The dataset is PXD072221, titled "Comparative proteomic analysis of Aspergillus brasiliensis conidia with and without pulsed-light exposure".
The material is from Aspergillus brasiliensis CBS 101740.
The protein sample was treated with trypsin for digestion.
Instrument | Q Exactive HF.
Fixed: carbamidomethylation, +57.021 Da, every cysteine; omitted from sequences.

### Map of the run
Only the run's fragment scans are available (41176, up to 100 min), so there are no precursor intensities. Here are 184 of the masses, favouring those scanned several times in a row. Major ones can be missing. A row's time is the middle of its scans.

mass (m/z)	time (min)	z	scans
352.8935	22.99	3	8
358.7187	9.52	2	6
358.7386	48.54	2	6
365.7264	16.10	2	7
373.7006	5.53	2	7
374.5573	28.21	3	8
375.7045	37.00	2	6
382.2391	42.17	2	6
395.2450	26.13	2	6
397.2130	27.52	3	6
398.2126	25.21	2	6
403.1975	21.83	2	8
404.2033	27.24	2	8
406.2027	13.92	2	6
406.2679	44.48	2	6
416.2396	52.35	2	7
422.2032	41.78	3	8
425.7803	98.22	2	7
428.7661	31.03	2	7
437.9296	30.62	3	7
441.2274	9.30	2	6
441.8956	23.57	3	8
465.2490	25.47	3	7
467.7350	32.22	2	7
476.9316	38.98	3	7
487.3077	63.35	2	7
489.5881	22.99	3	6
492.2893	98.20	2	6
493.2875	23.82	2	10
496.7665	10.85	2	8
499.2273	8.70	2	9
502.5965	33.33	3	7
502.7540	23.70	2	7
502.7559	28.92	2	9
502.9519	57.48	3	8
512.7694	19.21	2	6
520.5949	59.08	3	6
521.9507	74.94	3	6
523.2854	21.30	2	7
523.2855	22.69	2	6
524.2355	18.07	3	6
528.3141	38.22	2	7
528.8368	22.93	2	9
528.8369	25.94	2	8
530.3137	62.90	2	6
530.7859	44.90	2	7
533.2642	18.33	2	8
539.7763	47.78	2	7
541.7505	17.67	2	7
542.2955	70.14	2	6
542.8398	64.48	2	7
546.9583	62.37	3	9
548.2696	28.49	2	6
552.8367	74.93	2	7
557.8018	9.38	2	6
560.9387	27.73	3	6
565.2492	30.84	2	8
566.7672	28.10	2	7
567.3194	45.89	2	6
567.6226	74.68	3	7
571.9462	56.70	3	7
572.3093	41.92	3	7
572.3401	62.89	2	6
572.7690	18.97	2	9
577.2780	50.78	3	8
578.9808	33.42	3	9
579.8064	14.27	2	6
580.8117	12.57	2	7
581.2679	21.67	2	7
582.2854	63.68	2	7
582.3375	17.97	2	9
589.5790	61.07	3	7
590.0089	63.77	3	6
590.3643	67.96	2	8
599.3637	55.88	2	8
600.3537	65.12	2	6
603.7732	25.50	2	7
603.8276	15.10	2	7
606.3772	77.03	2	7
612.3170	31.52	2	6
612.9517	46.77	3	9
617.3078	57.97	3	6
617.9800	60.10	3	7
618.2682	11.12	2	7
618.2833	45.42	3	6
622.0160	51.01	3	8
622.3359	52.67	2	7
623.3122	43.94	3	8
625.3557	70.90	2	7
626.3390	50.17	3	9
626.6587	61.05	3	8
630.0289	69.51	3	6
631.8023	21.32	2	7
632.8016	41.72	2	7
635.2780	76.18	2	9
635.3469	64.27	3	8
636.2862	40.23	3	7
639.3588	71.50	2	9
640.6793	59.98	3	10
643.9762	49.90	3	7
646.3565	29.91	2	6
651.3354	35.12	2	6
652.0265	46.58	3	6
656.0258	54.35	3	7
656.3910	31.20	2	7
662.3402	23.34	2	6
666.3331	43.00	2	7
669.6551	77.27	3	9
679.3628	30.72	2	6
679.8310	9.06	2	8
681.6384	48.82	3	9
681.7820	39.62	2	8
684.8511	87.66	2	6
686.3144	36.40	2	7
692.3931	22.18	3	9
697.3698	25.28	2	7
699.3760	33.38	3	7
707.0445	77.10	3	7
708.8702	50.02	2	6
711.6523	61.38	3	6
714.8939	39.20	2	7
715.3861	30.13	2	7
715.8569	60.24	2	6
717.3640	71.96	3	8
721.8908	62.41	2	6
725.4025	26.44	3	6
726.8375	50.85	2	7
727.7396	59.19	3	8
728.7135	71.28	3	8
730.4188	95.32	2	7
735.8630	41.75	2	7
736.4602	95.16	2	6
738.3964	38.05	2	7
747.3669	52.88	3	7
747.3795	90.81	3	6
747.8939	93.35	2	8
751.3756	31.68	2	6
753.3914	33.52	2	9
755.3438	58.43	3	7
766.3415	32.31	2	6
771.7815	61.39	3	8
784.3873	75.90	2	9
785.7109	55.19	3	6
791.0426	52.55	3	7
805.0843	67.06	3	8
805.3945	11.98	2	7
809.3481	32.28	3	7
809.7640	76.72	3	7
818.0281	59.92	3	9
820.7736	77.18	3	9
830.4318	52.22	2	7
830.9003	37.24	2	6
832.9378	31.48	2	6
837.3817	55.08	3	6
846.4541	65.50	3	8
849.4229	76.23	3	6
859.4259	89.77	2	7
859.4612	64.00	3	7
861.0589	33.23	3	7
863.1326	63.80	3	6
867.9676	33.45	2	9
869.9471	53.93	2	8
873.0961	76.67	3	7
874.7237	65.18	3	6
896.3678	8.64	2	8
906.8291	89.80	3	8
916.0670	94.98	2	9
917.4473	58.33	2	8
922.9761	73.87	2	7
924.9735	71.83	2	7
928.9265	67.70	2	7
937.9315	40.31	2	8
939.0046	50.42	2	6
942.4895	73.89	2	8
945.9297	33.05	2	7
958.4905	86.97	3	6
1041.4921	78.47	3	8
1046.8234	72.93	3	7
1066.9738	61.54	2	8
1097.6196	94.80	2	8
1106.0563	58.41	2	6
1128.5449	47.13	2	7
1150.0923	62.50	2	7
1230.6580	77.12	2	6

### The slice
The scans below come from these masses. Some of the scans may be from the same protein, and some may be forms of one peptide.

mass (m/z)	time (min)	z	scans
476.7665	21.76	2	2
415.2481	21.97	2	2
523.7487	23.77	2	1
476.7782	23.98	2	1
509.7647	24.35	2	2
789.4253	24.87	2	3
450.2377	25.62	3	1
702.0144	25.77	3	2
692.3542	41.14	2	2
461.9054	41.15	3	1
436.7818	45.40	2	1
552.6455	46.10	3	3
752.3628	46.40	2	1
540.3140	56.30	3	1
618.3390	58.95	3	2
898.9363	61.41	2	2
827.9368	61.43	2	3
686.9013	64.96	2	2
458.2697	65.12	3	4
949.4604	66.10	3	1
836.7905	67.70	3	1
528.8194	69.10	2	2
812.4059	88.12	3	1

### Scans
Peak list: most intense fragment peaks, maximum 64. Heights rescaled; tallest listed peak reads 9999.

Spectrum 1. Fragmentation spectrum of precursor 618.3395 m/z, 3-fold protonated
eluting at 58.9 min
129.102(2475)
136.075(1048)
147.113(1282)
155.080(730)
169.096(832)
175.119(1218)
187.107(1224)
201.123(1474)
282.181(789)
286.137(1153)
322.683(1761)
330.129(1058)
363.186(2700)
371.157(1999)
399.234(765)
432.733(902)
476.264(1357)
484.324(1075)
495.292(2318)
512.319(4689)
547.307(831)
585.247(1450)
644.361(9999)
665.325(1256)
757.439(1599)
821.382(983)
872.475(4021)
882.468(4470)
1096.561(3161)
Fragment ions:
147.113 → y1 +K
363.186 → y3 +SE
476.264 → y4 +L
547.307 → y5 +A
644.361 → y6 +P
322.683 → y6 2+
757.439 → y7 +L
872.475 → y8 +D
399.234 → b4
512.319 → b5 +L
882.468 → b9
1096.561 → b11 +VD
129.102 → y1-H2O
169.096 → b2-NH3
495.292 → b5-NH3
432.733 → b9-H2O 2+
484.324 → a5
155.080 → int(PG)
201.123 → int(LS)
282.181 → int(LPA)
330.129 → int(DVD)
371.157 → int(PGTD)
585.247 → int(PGTDVD)
Peptide call: KGVNLPGTDVDLPALSEK
Certainty: very strong, 99%
Lower-ranked matches: nothing close

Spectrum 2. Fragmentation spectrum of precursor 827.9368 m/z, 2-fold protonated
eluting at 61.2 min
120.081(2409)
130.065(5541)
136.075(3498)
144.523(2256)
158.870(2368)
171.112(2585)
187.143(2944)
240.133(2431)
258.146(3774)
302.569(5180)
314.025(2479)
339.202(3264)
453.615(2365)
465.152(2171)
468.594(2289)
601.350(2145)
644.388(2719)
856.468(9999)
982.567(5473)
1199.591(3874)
Fragment ions:
644.388 → y6
856.468 → y8 +PD
1199.591 → y11 +NND
171.112 → b2 +VA
258.146 → b3 +S
240.133 → b3-H2O
339.202 → b4-H2O
Peptide call: VASVVNNDPDVGDLLK
Certainty: strong, 90%
Lower-ranked matches: nothing close

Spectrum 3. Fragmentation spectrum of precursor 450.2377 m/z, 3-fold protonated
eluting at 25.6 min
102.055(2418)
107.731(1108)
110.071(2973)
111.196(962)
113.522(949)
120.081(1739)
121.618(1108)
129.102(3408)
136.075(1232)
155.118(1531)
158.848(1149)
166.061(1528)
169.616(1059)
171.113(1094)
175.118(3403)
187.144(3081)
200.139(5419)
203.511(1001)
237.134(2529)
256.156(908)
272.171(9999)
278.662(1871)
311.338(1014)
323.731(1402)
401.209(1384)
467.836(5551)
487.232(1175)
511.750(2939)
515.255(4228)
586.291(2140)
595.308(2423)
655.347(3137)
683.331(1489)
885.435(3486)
Fragment ions:
175.118 → y1 +R
272.171 → y2 +P
401.209 → y3 +E
515.255 → y4 +N
586.291 → y5 +A
885.435 → y8 +GLE
511.750 → y9 2+ +H
200.139 → a2
171.113 → int(GL)
237.134 → int(VH)
102.055 → immonium E
110.071 → immonium H
Peptide call: NLVHGLEANEPR
Certainty: very strong, 99%
Lower-ranked matches: nothing close

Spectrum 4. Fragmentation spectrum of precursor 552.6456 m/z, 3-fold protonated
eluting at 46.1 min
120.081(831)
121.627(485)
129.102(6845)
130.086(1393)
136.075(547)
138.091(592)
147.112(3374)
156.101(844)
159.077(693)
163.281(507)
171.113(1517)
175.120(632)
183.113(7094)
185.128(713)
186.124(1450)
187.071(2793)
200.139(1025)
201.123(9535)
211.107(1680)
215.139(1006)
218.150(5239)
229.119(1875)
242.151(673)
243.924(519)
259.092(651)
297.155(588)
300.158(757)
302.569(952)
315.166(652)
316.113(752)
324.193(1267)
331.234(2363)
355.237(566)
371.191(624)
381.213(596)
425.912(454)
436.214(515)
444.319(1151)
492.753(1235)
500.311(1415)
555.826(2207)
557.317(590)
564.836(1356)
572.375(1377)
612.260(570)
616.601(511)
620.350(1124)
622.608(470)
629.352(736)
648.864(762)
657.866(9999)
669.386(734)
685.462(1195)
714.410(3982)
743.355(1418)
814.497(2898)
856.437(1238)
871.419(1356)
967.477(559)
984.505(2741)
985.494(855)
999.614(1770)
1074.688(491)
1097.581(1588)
Fragment ions:
147.112 → y1 +K
218.150 → y2 +A
331.234 → y3 +I
444.319 → y4 +I
572.375 → y5 +Q
685.462 → y6 +I
814.497 → y7 +E
999.614 → y9 +GK
500.311 → y9 2+
564.836 → y10 2+ +E
629.352 → y11 2+ +E
657.866 → y12 2+ +G
714.410 → y13 2+ +L
229.119 → b2 +EV
129.102 → y1-H2O
130.086 → y1-NH3
200.139 → y2-H2O
555.826 → y10-H2O 2+
620.350 → y11-H2O 2+
648.864 → y12-H2O 2+
211.107 → b2-H2O
324.193 → b3-H2O
381.213 → b4-H2O
201.123 → a2
159.077 → int(GE-CO)
171.113 → int(LG)
185.128 → int(IA)
186.124 → int(GK)
187.071 → int(GE)
242.151 → int(IQ)
259.092 → int(EE)
297.155 → int(EGK-H2O)
315.166 → int(EGK)
316.113 → int(GEE)
371.191 → int(EIQ)
Peptide call: EVLGEEGKEIQIIAK
Certainty: very strong, 99%
Lower-ranked matches: nothing close

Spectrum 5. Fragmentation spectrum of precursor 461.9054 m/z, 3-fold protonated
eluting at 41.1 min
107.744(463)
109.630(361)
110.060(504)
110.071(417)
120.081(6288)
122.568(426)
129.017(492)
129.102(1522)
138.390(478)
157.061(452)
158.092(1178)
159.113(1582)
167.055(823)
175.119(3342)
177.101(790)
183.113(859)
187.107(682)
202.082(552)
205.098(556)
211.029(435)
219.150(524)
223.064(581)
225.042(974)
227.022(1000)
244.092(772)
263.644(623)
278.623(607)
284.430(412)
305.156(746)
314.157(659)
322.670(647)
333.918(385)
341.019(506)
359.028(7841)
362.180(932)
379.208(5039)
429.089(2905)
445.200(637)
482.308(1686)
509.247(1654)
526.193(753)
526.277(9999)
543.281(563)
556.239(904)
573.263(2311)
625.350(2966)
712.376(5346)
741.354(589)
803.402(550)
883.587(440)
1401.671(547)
Fragment ions:
175.119 → y1 +R
379.208 → y3 +GF
526.277 → y4 +F
263.644 → y4 2+
625.350 → y5 +V
712.376 → y6 +S
202.082 → b2 +SN
445.200 → b4 +KD
573.263 → b5 +Q
158.092 → y1-NH3
305.156 → y2-NH3
362.180 → y3-NH3
509.247 → y4-NH3
556.239 → b5-NH3
278.623 → b5-NH3 2+
741.354 → b7-H2O
159.113 → int(VS-CO)
177.101 → int(FG-CO)
187.107 → int(VS)
205.098 → int(FG)
244.092 → int(DQ)
120.081 → immonium F
Peptide call: SNKDQVSVFGFR
Certainty: very strong, 99%
Lower-ranked matches: nothing close

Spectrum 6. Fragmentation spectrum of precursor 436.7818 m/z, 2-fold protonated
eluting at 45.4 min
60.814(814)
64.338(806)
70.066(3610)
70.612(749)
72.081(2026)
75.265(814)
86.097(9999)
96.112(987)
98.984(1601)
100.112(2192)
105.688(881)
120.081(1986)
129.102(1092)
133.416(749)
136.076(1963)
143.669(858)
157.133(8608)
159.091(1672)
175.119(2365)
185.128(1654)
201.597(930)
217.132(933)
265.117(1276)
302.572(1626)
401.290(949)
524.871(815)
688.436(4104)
Fragment ions:
175.119 → y1 +R
401.290 → y3 +II
688.436 → y6 +SSL
185.128 → b2 +AI
157.133 → a2
86.097 → immonium L/I
Peptide call: AISSLIIR
Certainty: moderate, 80%
Lower-ranked matches: none of these [very weak, 20%]

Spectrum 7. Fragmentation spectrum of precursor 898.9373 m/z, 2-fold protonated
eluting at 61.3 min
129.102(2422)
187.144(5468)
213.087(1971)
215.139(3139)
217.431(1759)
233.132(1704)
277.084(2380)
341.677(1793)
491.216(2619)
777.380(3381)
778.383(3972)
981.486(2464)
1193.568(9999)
Fragment ions:
981.486 → y8
1193.568 → y10 +PD
215.139 → b2 +TI
491.216 → b4 +EM(+15.99)
129.102 → y1-H2O
187.144 → a2
213.087 → int(PD)
277.084 → int(EM(+15.99))
Peptide call: TIEM(+15.99)LPDDQIESYVK
Certainty: strong, 90%
Lower-ranked matches: nothing close

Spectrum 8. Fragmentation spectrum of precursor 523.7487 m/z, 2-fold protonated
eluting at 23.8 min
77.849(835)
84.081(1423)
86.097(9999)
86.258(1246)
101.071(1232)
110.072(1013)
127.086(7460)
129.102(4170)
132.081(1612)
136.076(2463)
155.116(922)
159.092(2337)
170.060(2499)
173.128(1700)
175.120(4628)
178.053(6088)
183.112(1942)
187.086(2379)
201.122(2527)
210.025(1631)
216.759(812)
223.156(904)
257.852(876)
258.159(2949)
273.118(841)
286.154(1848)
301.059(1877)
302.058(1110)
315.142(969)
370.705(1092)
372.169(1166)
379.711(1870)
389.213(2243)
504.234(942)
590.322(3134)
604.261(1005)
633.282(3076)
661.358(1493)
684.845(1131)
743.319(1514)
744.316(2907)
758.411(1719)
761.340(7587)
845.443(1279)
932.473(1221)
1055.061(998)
Fragment ions:
175.120 → y1 +R
389.213 → y3 +VD
633.282 → y5 +ED
761.340 → y6 +Q
286.154 → b2 +VW
273.118 → y2-NH3
744.316 → y6-NH3
372.169 → y6-H2O 2+
258.159 → a2
101.071 → immonium Q
159.092 → immonium W
Peptide call: VWQEDVDR
Certainty: very strong, 98%
Lower-ranked matches: nothing close

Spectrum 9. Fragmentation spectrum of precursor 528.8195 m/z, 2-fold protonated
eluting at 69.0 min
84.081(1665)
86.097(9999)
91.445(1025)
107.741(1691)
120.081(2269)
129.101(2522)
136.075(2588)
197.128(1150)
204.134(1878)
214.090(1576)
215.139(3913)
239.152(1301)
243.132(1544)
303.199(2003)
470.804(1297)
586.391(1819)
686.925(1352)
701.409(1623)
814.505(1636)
Fragment ions:
204.134 → y2 +GK
303.199 → y3 +V
586.391 → y6 +GLL
701.409 → y7 +D
814.505 → y8 +L
243.132 → b2 +EI
129.101 → y1-H2O
215.139 → a2
84.081 → immonium K-NH3
86.097 → immonium L/I
Peptide call: EILDGLLVGK
Certainty: very strong, 99%
Lower-ranked matches: nothing close

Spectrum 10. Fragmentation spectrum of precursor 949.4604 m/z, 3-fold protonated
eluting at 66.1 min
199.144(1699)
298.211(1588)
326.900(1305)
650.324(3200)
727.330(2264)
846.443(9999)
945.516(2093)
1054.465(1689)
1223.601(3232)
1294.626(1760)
Fragment ions:
650.324 → y6
846.443 → y8 +PV
945.516 → y9 +V
1223.601 → y11 +YD
1294.626 → y12 +A
1054.465 → b9
727.330 → b13 2+
Peptide call: TIHSWQDGETVQAVAYDVPVPGYGTR
Certainty: strong, 90%
Lower-ranked matches: nothing close

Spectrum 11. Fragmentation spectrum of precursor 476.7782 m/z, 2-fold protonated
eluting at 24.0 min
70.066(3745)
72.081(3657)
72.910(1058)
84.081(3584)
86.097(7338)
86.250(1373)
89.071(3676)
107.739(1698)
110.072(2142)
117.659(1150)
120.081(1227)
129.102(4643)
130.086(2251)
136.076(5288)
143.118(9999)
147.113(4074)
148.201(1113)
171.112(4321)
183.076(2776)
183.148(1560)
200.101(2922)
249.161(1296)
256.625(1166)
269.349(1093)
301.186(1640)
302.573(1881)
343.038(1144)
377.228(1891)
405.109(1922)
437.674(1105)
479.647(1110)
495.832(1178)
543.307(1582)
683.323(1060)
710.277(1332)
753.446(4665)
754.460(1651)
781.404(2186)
Fragment ions:
147.113 → y1 +K
301.186 → y3 +GP
543.307 → y5 +LE
753.446 → y7 +PI
377.228 → y7 2+
200.101 → b2 +AQ
129.102 → y1-H2O
130.086 → y1-NH3
183.076 → b2-NH3
70.066 → immonium P
84.081 → immonium K-NH3
86.097 → immonium L/I
Peptide call: AQPILEGPK
Certainty: strong, 95%
Lower-ranked matches: nothing close

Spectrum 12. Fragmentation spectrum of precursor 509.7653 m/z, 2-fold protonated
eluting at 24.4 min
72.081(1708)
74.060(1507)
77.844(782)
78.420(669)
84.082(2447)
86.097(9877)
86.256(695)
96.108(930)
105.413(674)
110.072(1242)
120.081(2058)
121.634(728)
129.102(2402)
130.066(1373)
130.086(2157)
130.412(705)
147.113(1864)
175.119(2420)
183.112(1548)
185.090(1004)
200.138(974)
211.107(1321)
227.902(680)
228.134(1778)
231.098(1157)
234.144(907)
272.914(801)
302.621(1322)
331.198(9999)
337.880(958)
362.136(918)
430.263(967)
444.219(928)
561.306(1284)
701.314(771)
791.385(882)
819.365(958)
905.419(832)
Fragment ions:
147.113 → y1 +K
234.144 → y2 +S
331.198 → y3 +P
430.263 → y4 +V
561.306 → y5 +M
228.134 → b2 +LN
129.102 → y1-H2O
130.086 → y1-NH3
444.219 → y8-H2O 2+
211.107 → b2-NH3
200.138 → a2
185.090 → int(PS)
231.098 → int(TE)
362.136 → int(TEM)
72.081 → immonium V
74.060 → immonium T
84.082 → immonium K-NH3
86.097 → immonium L/I
Peptide call: LNTEMVPSK
Certainty: very strong, 99%
Lower-ranked matches: nothing close

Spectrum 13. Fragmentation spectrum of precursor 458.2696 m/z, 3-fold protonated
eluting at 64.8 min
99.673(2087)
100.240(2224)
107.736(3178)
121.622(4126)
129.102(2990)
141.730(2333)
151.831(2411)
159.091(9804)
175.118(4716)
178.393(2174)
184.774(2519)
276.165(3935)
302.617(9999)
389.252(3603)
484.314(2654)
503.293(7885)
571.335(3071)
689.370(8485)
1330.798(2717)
Fragment ions:
175.118 → y1 +R
276.165 → y2 +T
389.252 → y3 +L
503.293 → y4 +N
689.370 → y5 +W
159.091 → immonium W
Peptide call: DKTLIIWNLTR
Certainty: very strong, 99%
Lower-ranked matches: nothing close

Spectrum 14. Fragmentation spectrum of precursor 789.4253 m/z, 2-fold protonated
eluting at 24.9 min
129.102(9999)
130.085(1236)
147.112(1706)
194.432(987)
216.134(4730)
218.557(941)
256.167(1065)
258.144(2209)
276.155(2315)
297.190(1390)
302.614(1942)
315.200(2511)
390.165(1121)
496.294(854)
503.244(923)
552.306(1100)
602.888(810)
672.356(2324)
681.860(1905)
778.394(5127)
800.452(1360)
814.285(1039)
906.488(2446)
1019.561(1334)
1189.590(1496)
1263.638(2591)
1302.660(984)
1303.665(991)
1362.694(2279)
Fragment ions:
147.112 → y1 +K
276.155 → y2 +E
552.306 → y4 +YI
778.394 → y6 +PE
906.488 → y7 +K
1019.561 → y8 +L
1263.638 → y10 +DE
1362.694 → y11 +V
681.860 → y11 2+
216.134 → b2 +SK
315.200 → b3 +V
672.356 → b6 +DEL
800.452 → b7 +K
1189.590 → b10 +PEY
129.102 → y1-H2O
130.085 → y1-NH3
258.144 → y2-H2O
297.190 → b3-H2O
390.165 → int(PEY)
503.244 → int(PEYI)
Peptide call: SKVDELKPEYIEK
Certainty: very strong, 99%
Lower-ranked matches: nothing close

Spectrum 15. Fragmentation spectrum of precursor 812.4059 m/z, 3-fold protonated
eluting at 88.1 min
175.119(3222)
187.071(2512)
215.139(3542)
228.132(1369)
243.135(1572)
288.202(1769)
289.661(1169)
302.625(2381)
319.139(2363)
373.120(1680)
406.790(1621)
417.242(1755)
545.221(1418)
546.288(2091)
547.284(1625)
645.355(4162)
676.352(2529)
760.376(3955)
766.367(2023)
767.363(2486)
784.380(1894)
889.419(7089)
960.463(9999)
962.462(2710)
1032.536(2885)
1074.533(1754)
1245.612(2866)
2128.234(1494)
Fragment ions:
175.119 → y1 +R
288.202 → y2 +L
417.242 → y3 +E
546.288 → y4 +E
645.355 → y5 +V
760.376 → y6 +D
889.419 → y7 +E
960.463 → y8 +A
243.135 → b2 +EI
784.380 → b7
766.367 → b7-H2O
767.363 → b7-NH3
215.139 → a2
187.071 → int(GE)
228.132 → int(NI)
319.139 → int(FGN)
Peptide call: EIGEQNIFLFGNLAEDVEELR
Certainty: very strong, 99%
Lower-ranked matches: nothing close

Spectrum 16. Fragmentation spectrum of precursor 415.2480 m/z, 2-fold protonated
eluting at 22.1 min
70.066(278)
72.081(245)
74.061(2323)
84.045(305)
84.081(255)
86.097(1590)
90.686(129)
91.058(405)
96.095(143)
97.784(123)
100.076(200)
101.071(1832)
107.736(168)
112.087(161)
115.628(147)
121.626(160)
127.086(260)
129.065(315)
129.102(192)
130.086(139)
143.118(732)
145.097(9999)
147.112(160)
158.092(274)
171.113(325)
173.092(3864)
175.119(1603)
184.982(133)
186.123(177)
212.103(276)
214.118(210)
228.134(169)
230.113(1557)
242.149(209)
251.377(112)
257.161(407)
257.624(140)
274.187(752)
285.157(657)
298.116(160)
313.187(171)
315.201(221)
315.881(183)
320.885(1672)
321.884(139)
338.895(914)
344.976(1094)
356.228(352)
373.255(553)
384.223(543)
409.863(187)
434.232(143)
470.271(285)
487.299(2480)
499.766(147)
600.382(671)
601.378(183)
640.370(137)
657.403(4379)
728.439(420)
Fragment ions:
175.119 → y1 +R
274.187 → y2 +V
373.255 → y3 +V
487.299 → y4 +N
600.382 → y5 +L
657.403 → y6 +G
728.439 → y7 +A
173.092 → b2 +TA
230.113 → b3 +G
158.092 → y1-NH3
257.161 → y2-NH3
356.228 → y3-NH3
470.271 → y4-NH3
640.370 → y6-NH3
212.103 → b3-H2O
74.061 → a1
145.097 → a2
101.071 → int(AG-CO)
129.065 → int(AG)
143.118 → int(GL-CO)
171.113 → int(GL)
186.123 → int(NV-CO)
214.118 → int(NV)
228.134 → int(LN)
242.149 → int(AGL)
285.157 → int(GLN)
313.187 → int(NVV)
384.223 → int(GLNV)
72.081 → immonium V
86.097 → immonium L/I
112.087 → immonium R-NH3
Peptide call: TAGLNVVR
Certainty: very strong, 99%
Lower-ranked matches: nothing close

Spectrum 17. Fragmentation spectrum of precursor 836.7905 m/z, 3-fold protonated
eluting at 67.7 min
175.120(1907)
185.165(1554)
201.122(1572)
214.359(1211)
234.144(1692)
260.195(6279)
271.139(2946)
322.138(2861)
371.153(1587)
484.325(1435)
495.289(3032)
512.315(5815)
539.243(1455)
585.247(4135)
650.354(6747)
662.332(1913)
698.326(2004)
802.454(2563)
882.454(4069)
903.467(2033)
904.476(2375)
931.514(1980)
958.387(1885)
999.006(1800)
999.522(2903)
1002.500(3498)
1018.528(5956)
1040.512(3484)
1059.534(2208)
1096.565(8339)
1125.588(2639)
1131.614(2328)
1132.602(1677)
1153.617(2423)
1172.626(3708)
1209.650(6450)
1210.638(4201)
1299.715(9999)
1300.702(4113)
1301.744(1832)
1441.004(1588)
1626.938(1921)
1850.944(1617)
Relative to scan 1, the neutral mass is about 655.35 Da heavier. The peaks in common include scan 1's b5, b9 and b11. Shifted by that mass, divided by the ion's charge: scan 1's y1 to 802.454 (y7 here), y3 to 1018.528 (y9 here), y4 to 1131.614 (y10 here), y6 to 1299.715 (y12 here), y6 2+ to 650.354 (y12 2+ here).
Fragment ions:
260.195 → y2 +LK
802.454 → y7
931.514 → y8 +E
1018.528 → y9 +S
1131.614 → y10 +L
1299.715 → y12 +PA
650.354 → y12 2+
999.006 → y19 2+
512.315 → b5
882.454 → b9
1096.565 → b11 +VD
1209.650 → b12 +L
1153.617 → y22-NH3 2+
495.289 → b5-NH3
1172.626 → b23-H2O 2+
201.122 → int(LS)
271.139 → int(GVN)
371.153 → int(PGTD)
585.247 → int(PGTDVD)
Peptide call: KGVNLPGTDVDLPALSEKDIADLK
Certainty: strong, 90%
Lower-ranked matches: nothing close

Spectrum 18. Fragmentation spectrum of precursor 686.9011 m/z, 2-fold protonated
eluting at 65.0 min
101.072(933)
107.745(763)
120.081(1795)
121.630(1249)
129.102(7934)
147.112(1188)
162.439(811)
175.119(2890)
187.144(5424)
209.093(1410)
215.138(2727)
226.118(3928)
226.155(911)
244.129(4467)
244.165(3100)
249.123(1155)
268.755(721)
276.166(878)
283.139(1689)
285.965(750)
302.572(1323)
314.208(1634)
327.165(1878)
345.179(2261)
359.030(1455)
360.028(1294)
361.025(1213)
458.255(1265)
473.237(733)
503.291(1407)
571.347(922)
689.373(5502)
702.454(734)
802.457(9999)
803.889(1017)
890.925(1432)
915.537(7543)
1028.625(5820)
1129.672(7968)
The same neutral mass as scan 13, at another charge and at about the same time. Recurring here: scan 13's y1, y2, y4 and y5.
Fragment ions:
175.119 → y1 +R
276.166 → y2 +T
503.291 → y4 +NL
689.373 → y5 +W
802.457 → y6 +I
915.537 → y7 +I
1028.625 → y8 +L
1129.672 → y9 +T
244.129 → b2 +DK
345.179 → b3 +T
458.255 → b4 +L
571.347 → b5 +I
226.118 → b2-H2O
327.165 → b3-H2O
187.144 → int(TL-CO)
215.138 → int(TL)
Peptide call: DKTLIIWNLTR
Certainty: very strong, 99%
Lower-ranked matches: nothing close

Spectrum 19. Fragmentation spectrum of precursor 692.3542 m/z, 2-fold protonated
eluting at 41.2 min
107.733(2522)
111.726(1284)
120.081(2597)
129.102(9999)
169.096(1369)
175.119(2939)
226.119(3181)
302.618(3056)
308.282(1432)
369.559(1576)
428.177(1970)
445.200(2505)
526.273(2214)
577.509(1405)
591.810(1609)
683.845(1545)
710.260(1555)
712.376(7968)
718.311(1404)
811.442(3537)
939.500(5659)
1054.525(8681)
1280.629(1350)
The same neutral mass as scan 5, in a different charge state and at about the same time. Recurring here: that scan's b4, y1, y4 and y6.
Fragment ions:
175.119 → y1 +R
526.273 → y4 +FGF
712.376 → y6 +SV
811.442 → y7 +V
939.500 → y8 +Q
1054.525 → y9 +D
591.810 → y10 2+ +K
445.200 → b4
428.177 → b4-NH3
683.845 → precursor-NH3 2+
120.081 → immonium F
Peptide call: SNKDQVSVFGFR
Certainty: very strong, 99%
Lower-ranked matches: nothing close

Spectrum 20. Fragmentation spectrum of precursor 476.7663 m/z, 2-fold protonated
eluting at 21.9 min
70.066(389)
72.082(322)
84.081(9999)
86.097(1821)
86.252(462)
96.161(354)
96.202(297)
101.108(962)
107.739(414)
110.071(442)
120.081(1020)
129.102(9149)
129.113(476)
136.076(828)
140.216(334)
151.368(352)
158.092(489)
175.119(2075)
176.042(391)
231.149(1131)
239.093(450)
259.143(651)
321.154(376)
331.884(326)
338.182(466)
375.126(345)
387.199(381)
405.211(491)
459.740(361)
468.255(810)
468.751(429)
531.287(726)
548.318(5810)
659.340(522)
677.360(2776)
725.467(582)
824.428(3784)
Fragment ions:
175.119 → y1 +R
338.182 → y2 +Y
548.318 → y4 +PL
677.360 → y5 +E
824.428 → y6 +F
405.211 → b3 +KFE
158.092 → y1-NH3
321.154 → y2-NH3
531.287 → y4-NH3
259.143 → b2-NH3
387.199 → b3-H2O
101.108 → a1
468.255 → precursor-NH3 2+
70.066 → immonium P
84.081 → immonium K-NH3
86.097 → immonium L/I
120.081 → immonium F
129.113 → immonium R
136.076 → immonium Y
Peptide call: KFEPLYR
Certainty: very strong, 99%
Lower-ranked matches: nothing close

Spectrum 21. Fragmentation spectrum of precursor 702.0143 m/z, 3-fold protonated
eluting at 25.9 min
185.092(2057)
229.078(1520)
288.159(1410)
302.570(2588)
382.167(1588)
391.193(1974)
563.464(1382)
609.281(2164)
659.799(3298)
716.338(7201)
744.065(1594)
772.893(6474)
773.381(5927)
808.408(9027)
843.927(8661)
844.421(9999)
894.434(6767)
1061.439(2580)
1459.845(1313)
Fragment ions:
391.193 → y3 +SRE
1061.439 → y11
609.281 → y12 2+ +R
659.799 → y13 2+ +T
716.338 → y14 2+ +L
772.893 → y15 2+ +I
808.408 → y16 2+ +A
843.927 → y17 2+ +A
894.434 → y18 2+ +T
844.421 → y17 2+ isotope
Peptide call: GGTTTAAILTRPGGGEGSESRE
Certainty: strong, 90%
Lower-ranked matches: nothing close

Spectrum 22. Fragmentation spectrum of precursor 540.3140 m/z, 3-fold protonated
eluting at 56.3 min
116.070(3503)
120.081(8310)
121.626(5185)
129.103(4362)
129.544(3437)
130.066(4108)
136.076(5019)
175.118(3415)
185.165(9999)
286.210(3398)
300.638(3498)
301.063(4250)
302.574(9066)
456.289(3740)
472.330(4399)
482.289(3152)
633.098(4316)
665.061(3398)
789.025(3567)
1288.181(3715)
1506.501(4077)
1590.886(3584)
Fragment ions: -
Peptide call: no confident match

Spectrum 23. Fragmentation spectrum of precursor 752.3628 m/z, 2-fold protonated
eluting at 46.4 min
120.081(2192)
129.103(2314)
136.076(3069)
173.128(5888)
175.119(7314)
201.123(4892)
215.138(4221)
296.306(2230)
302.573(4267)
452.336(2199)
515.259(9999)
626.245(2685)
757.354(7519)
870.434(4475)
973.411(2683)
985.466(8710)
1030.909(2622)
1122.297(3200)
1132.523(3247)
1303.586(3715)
Fragment ions:
175.119 → y1 +R
515.259 → y4 +PQD
757.354 → y6 +NQ
870.434 → y7 +I
985.466 → y8 +D
1132.523 → y9 +F
1303.586 → y11 +GN
201.123 → b2 +SL
173.128 → a2
120.081 → immonium F
Peptide call: SLGNFDINQPQDR
Certainty: very strong, 99%
Lower-ranked matches: nothing close

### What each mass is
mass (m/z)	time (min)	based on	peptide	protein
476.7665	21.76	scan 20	KFEPLYR	40S ribosomal protein S24 (A0A1L9U4J4)
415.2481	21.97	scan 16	TAGLNVVR	Pyruvate kinase (A0A1L9UMT3)
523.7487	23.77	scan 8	VWQEDVDR	Pyruvate kinase (A0A1L9UMT3)
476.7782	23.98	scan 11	AQPILEGPK	Mannosyl-oligosaccharide glucosidase (A0A1L9UC48)
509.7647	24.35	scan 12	LNTEMVPSK	Pyruvate kinase (A0A1L9UMT3)
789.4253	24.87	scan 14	SKVDELKPEYIEK	Uncharacterized protein (A0A1L9USF9)
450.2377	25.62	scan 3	NLVHGLEANEPR	fumarate hydratase (A0A1L9UEA4)
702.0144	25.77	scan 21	GGTTTAAILTRPGGGEGSESRE	Proteasome subunit alpha type (A0A1L9UVM6)
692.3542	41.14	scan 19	SNKDQVSVFGFR	40S ribosomal protein S24 (A0A1L9U4J4)
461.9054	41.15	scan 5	SNKDQVSVFGFR	40S ribosomal protein S24 (A0A1L9U4J4)
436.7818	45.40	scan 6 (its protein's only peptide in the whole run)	AISSLIIR (uncertain)	MICOS complex subunit MIC10 (A0A1L9UPC0), if the peptide is right (rests on one peptide)
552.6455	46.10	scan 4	EVLGEEGKEIQIIAK	Pyruvate kinase (A0A1L9UMT3)
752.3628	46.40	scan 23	SLGNFDINQPQDR	fumarate hydratase (A0A1L9UEA4)
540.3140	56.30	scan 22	unlabelled	-
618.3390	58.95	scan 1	KGVNLPGTDVDLPALSEK	Pyruvate kinase (A0A1L9UMT3)
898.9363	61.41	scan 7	TIEM(+15.99)LPDDQIESYVK	Proteasome subunit alpha type (A0A1L9UVM6)
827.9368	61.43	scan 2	VASVVNNDPDVGDLLK	Alpha-1,4 glucan phosphorylase (A0A1L9UPZ3)
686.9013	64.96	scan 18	DKTLIIWNLTR	Uncharacterized protein (A0A1L9USF9)
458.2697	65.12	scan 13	DKTLIIWNLTR	Uncharacterized protein (A0A1L9USF9)
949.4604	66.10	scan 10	TIHSWQDGETVQAVAYDVPVPGYGTR	Alpha-1,4 glucan phosphorylase (A0A1L9UPZ3)
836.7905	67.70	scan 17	KGVNLPGTDVDLPALSEKDIADLK	Pyruvate kinase (A0A1L9UMT3)
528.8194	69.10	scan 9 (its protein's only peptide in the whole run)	EILDGLLVGK	Cytochrome b5 heme-binding domain-containing protein (A0A1L9V1I7) (rests on one peptide)
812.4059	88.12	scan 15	EIGEQNIFLFGNLAEDVEELR	Alpha-1,4 glucan phosphorylase (A0A1L9UPZ3)

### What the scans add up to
- Scans 1, 4, 8, 12, 16 and 17: 6 peptides of Pyruvate kinase (ASPBRDRAFT_29814, A0A1L9UMT3). These scans cover residues 22-30, 56-63, 191-214, 240-254 and 469-476 of its 526 residues.
- Scans 2, 10 and 15: 3 peptides of Alpha-1,4 glucan phosphorylase (ASPBRDRAFT_671154, A0A1L9UPZ3). These scans cover residues 263-288, 676-691 and 752-772 of its 881 residues.
- Scans 3 and 23: 2 peptides of fumarate hydratase (ASPBRDRAFT_129876, A0A1L9UEA4). These scans cover residues 109-121 and 467-478 of its 547 residues.
- Scans 5, 19 and 20: 2 peptides of 40S ribosomal protein S24 (ASPBRDRAFT_48888, A0A1L9U4J4). These scans cover residues 25-36 and 59-65 of its 107 residues.
- Scans 7 and 21: 2 peptides of Proteasome subunit alpha type (ASPBRDRAFT_26327, A0A1L9UVM6). These scans cover residues 245-259 and 277-298 of its 298 residues.
- Scans 13, 14 and 18: 2 peptides of Uncharacterized protein (ASPBRDRAFT_39823, A0A1L9USF9). These scans cover residues 37-47 and 265-277 of its 316 residues.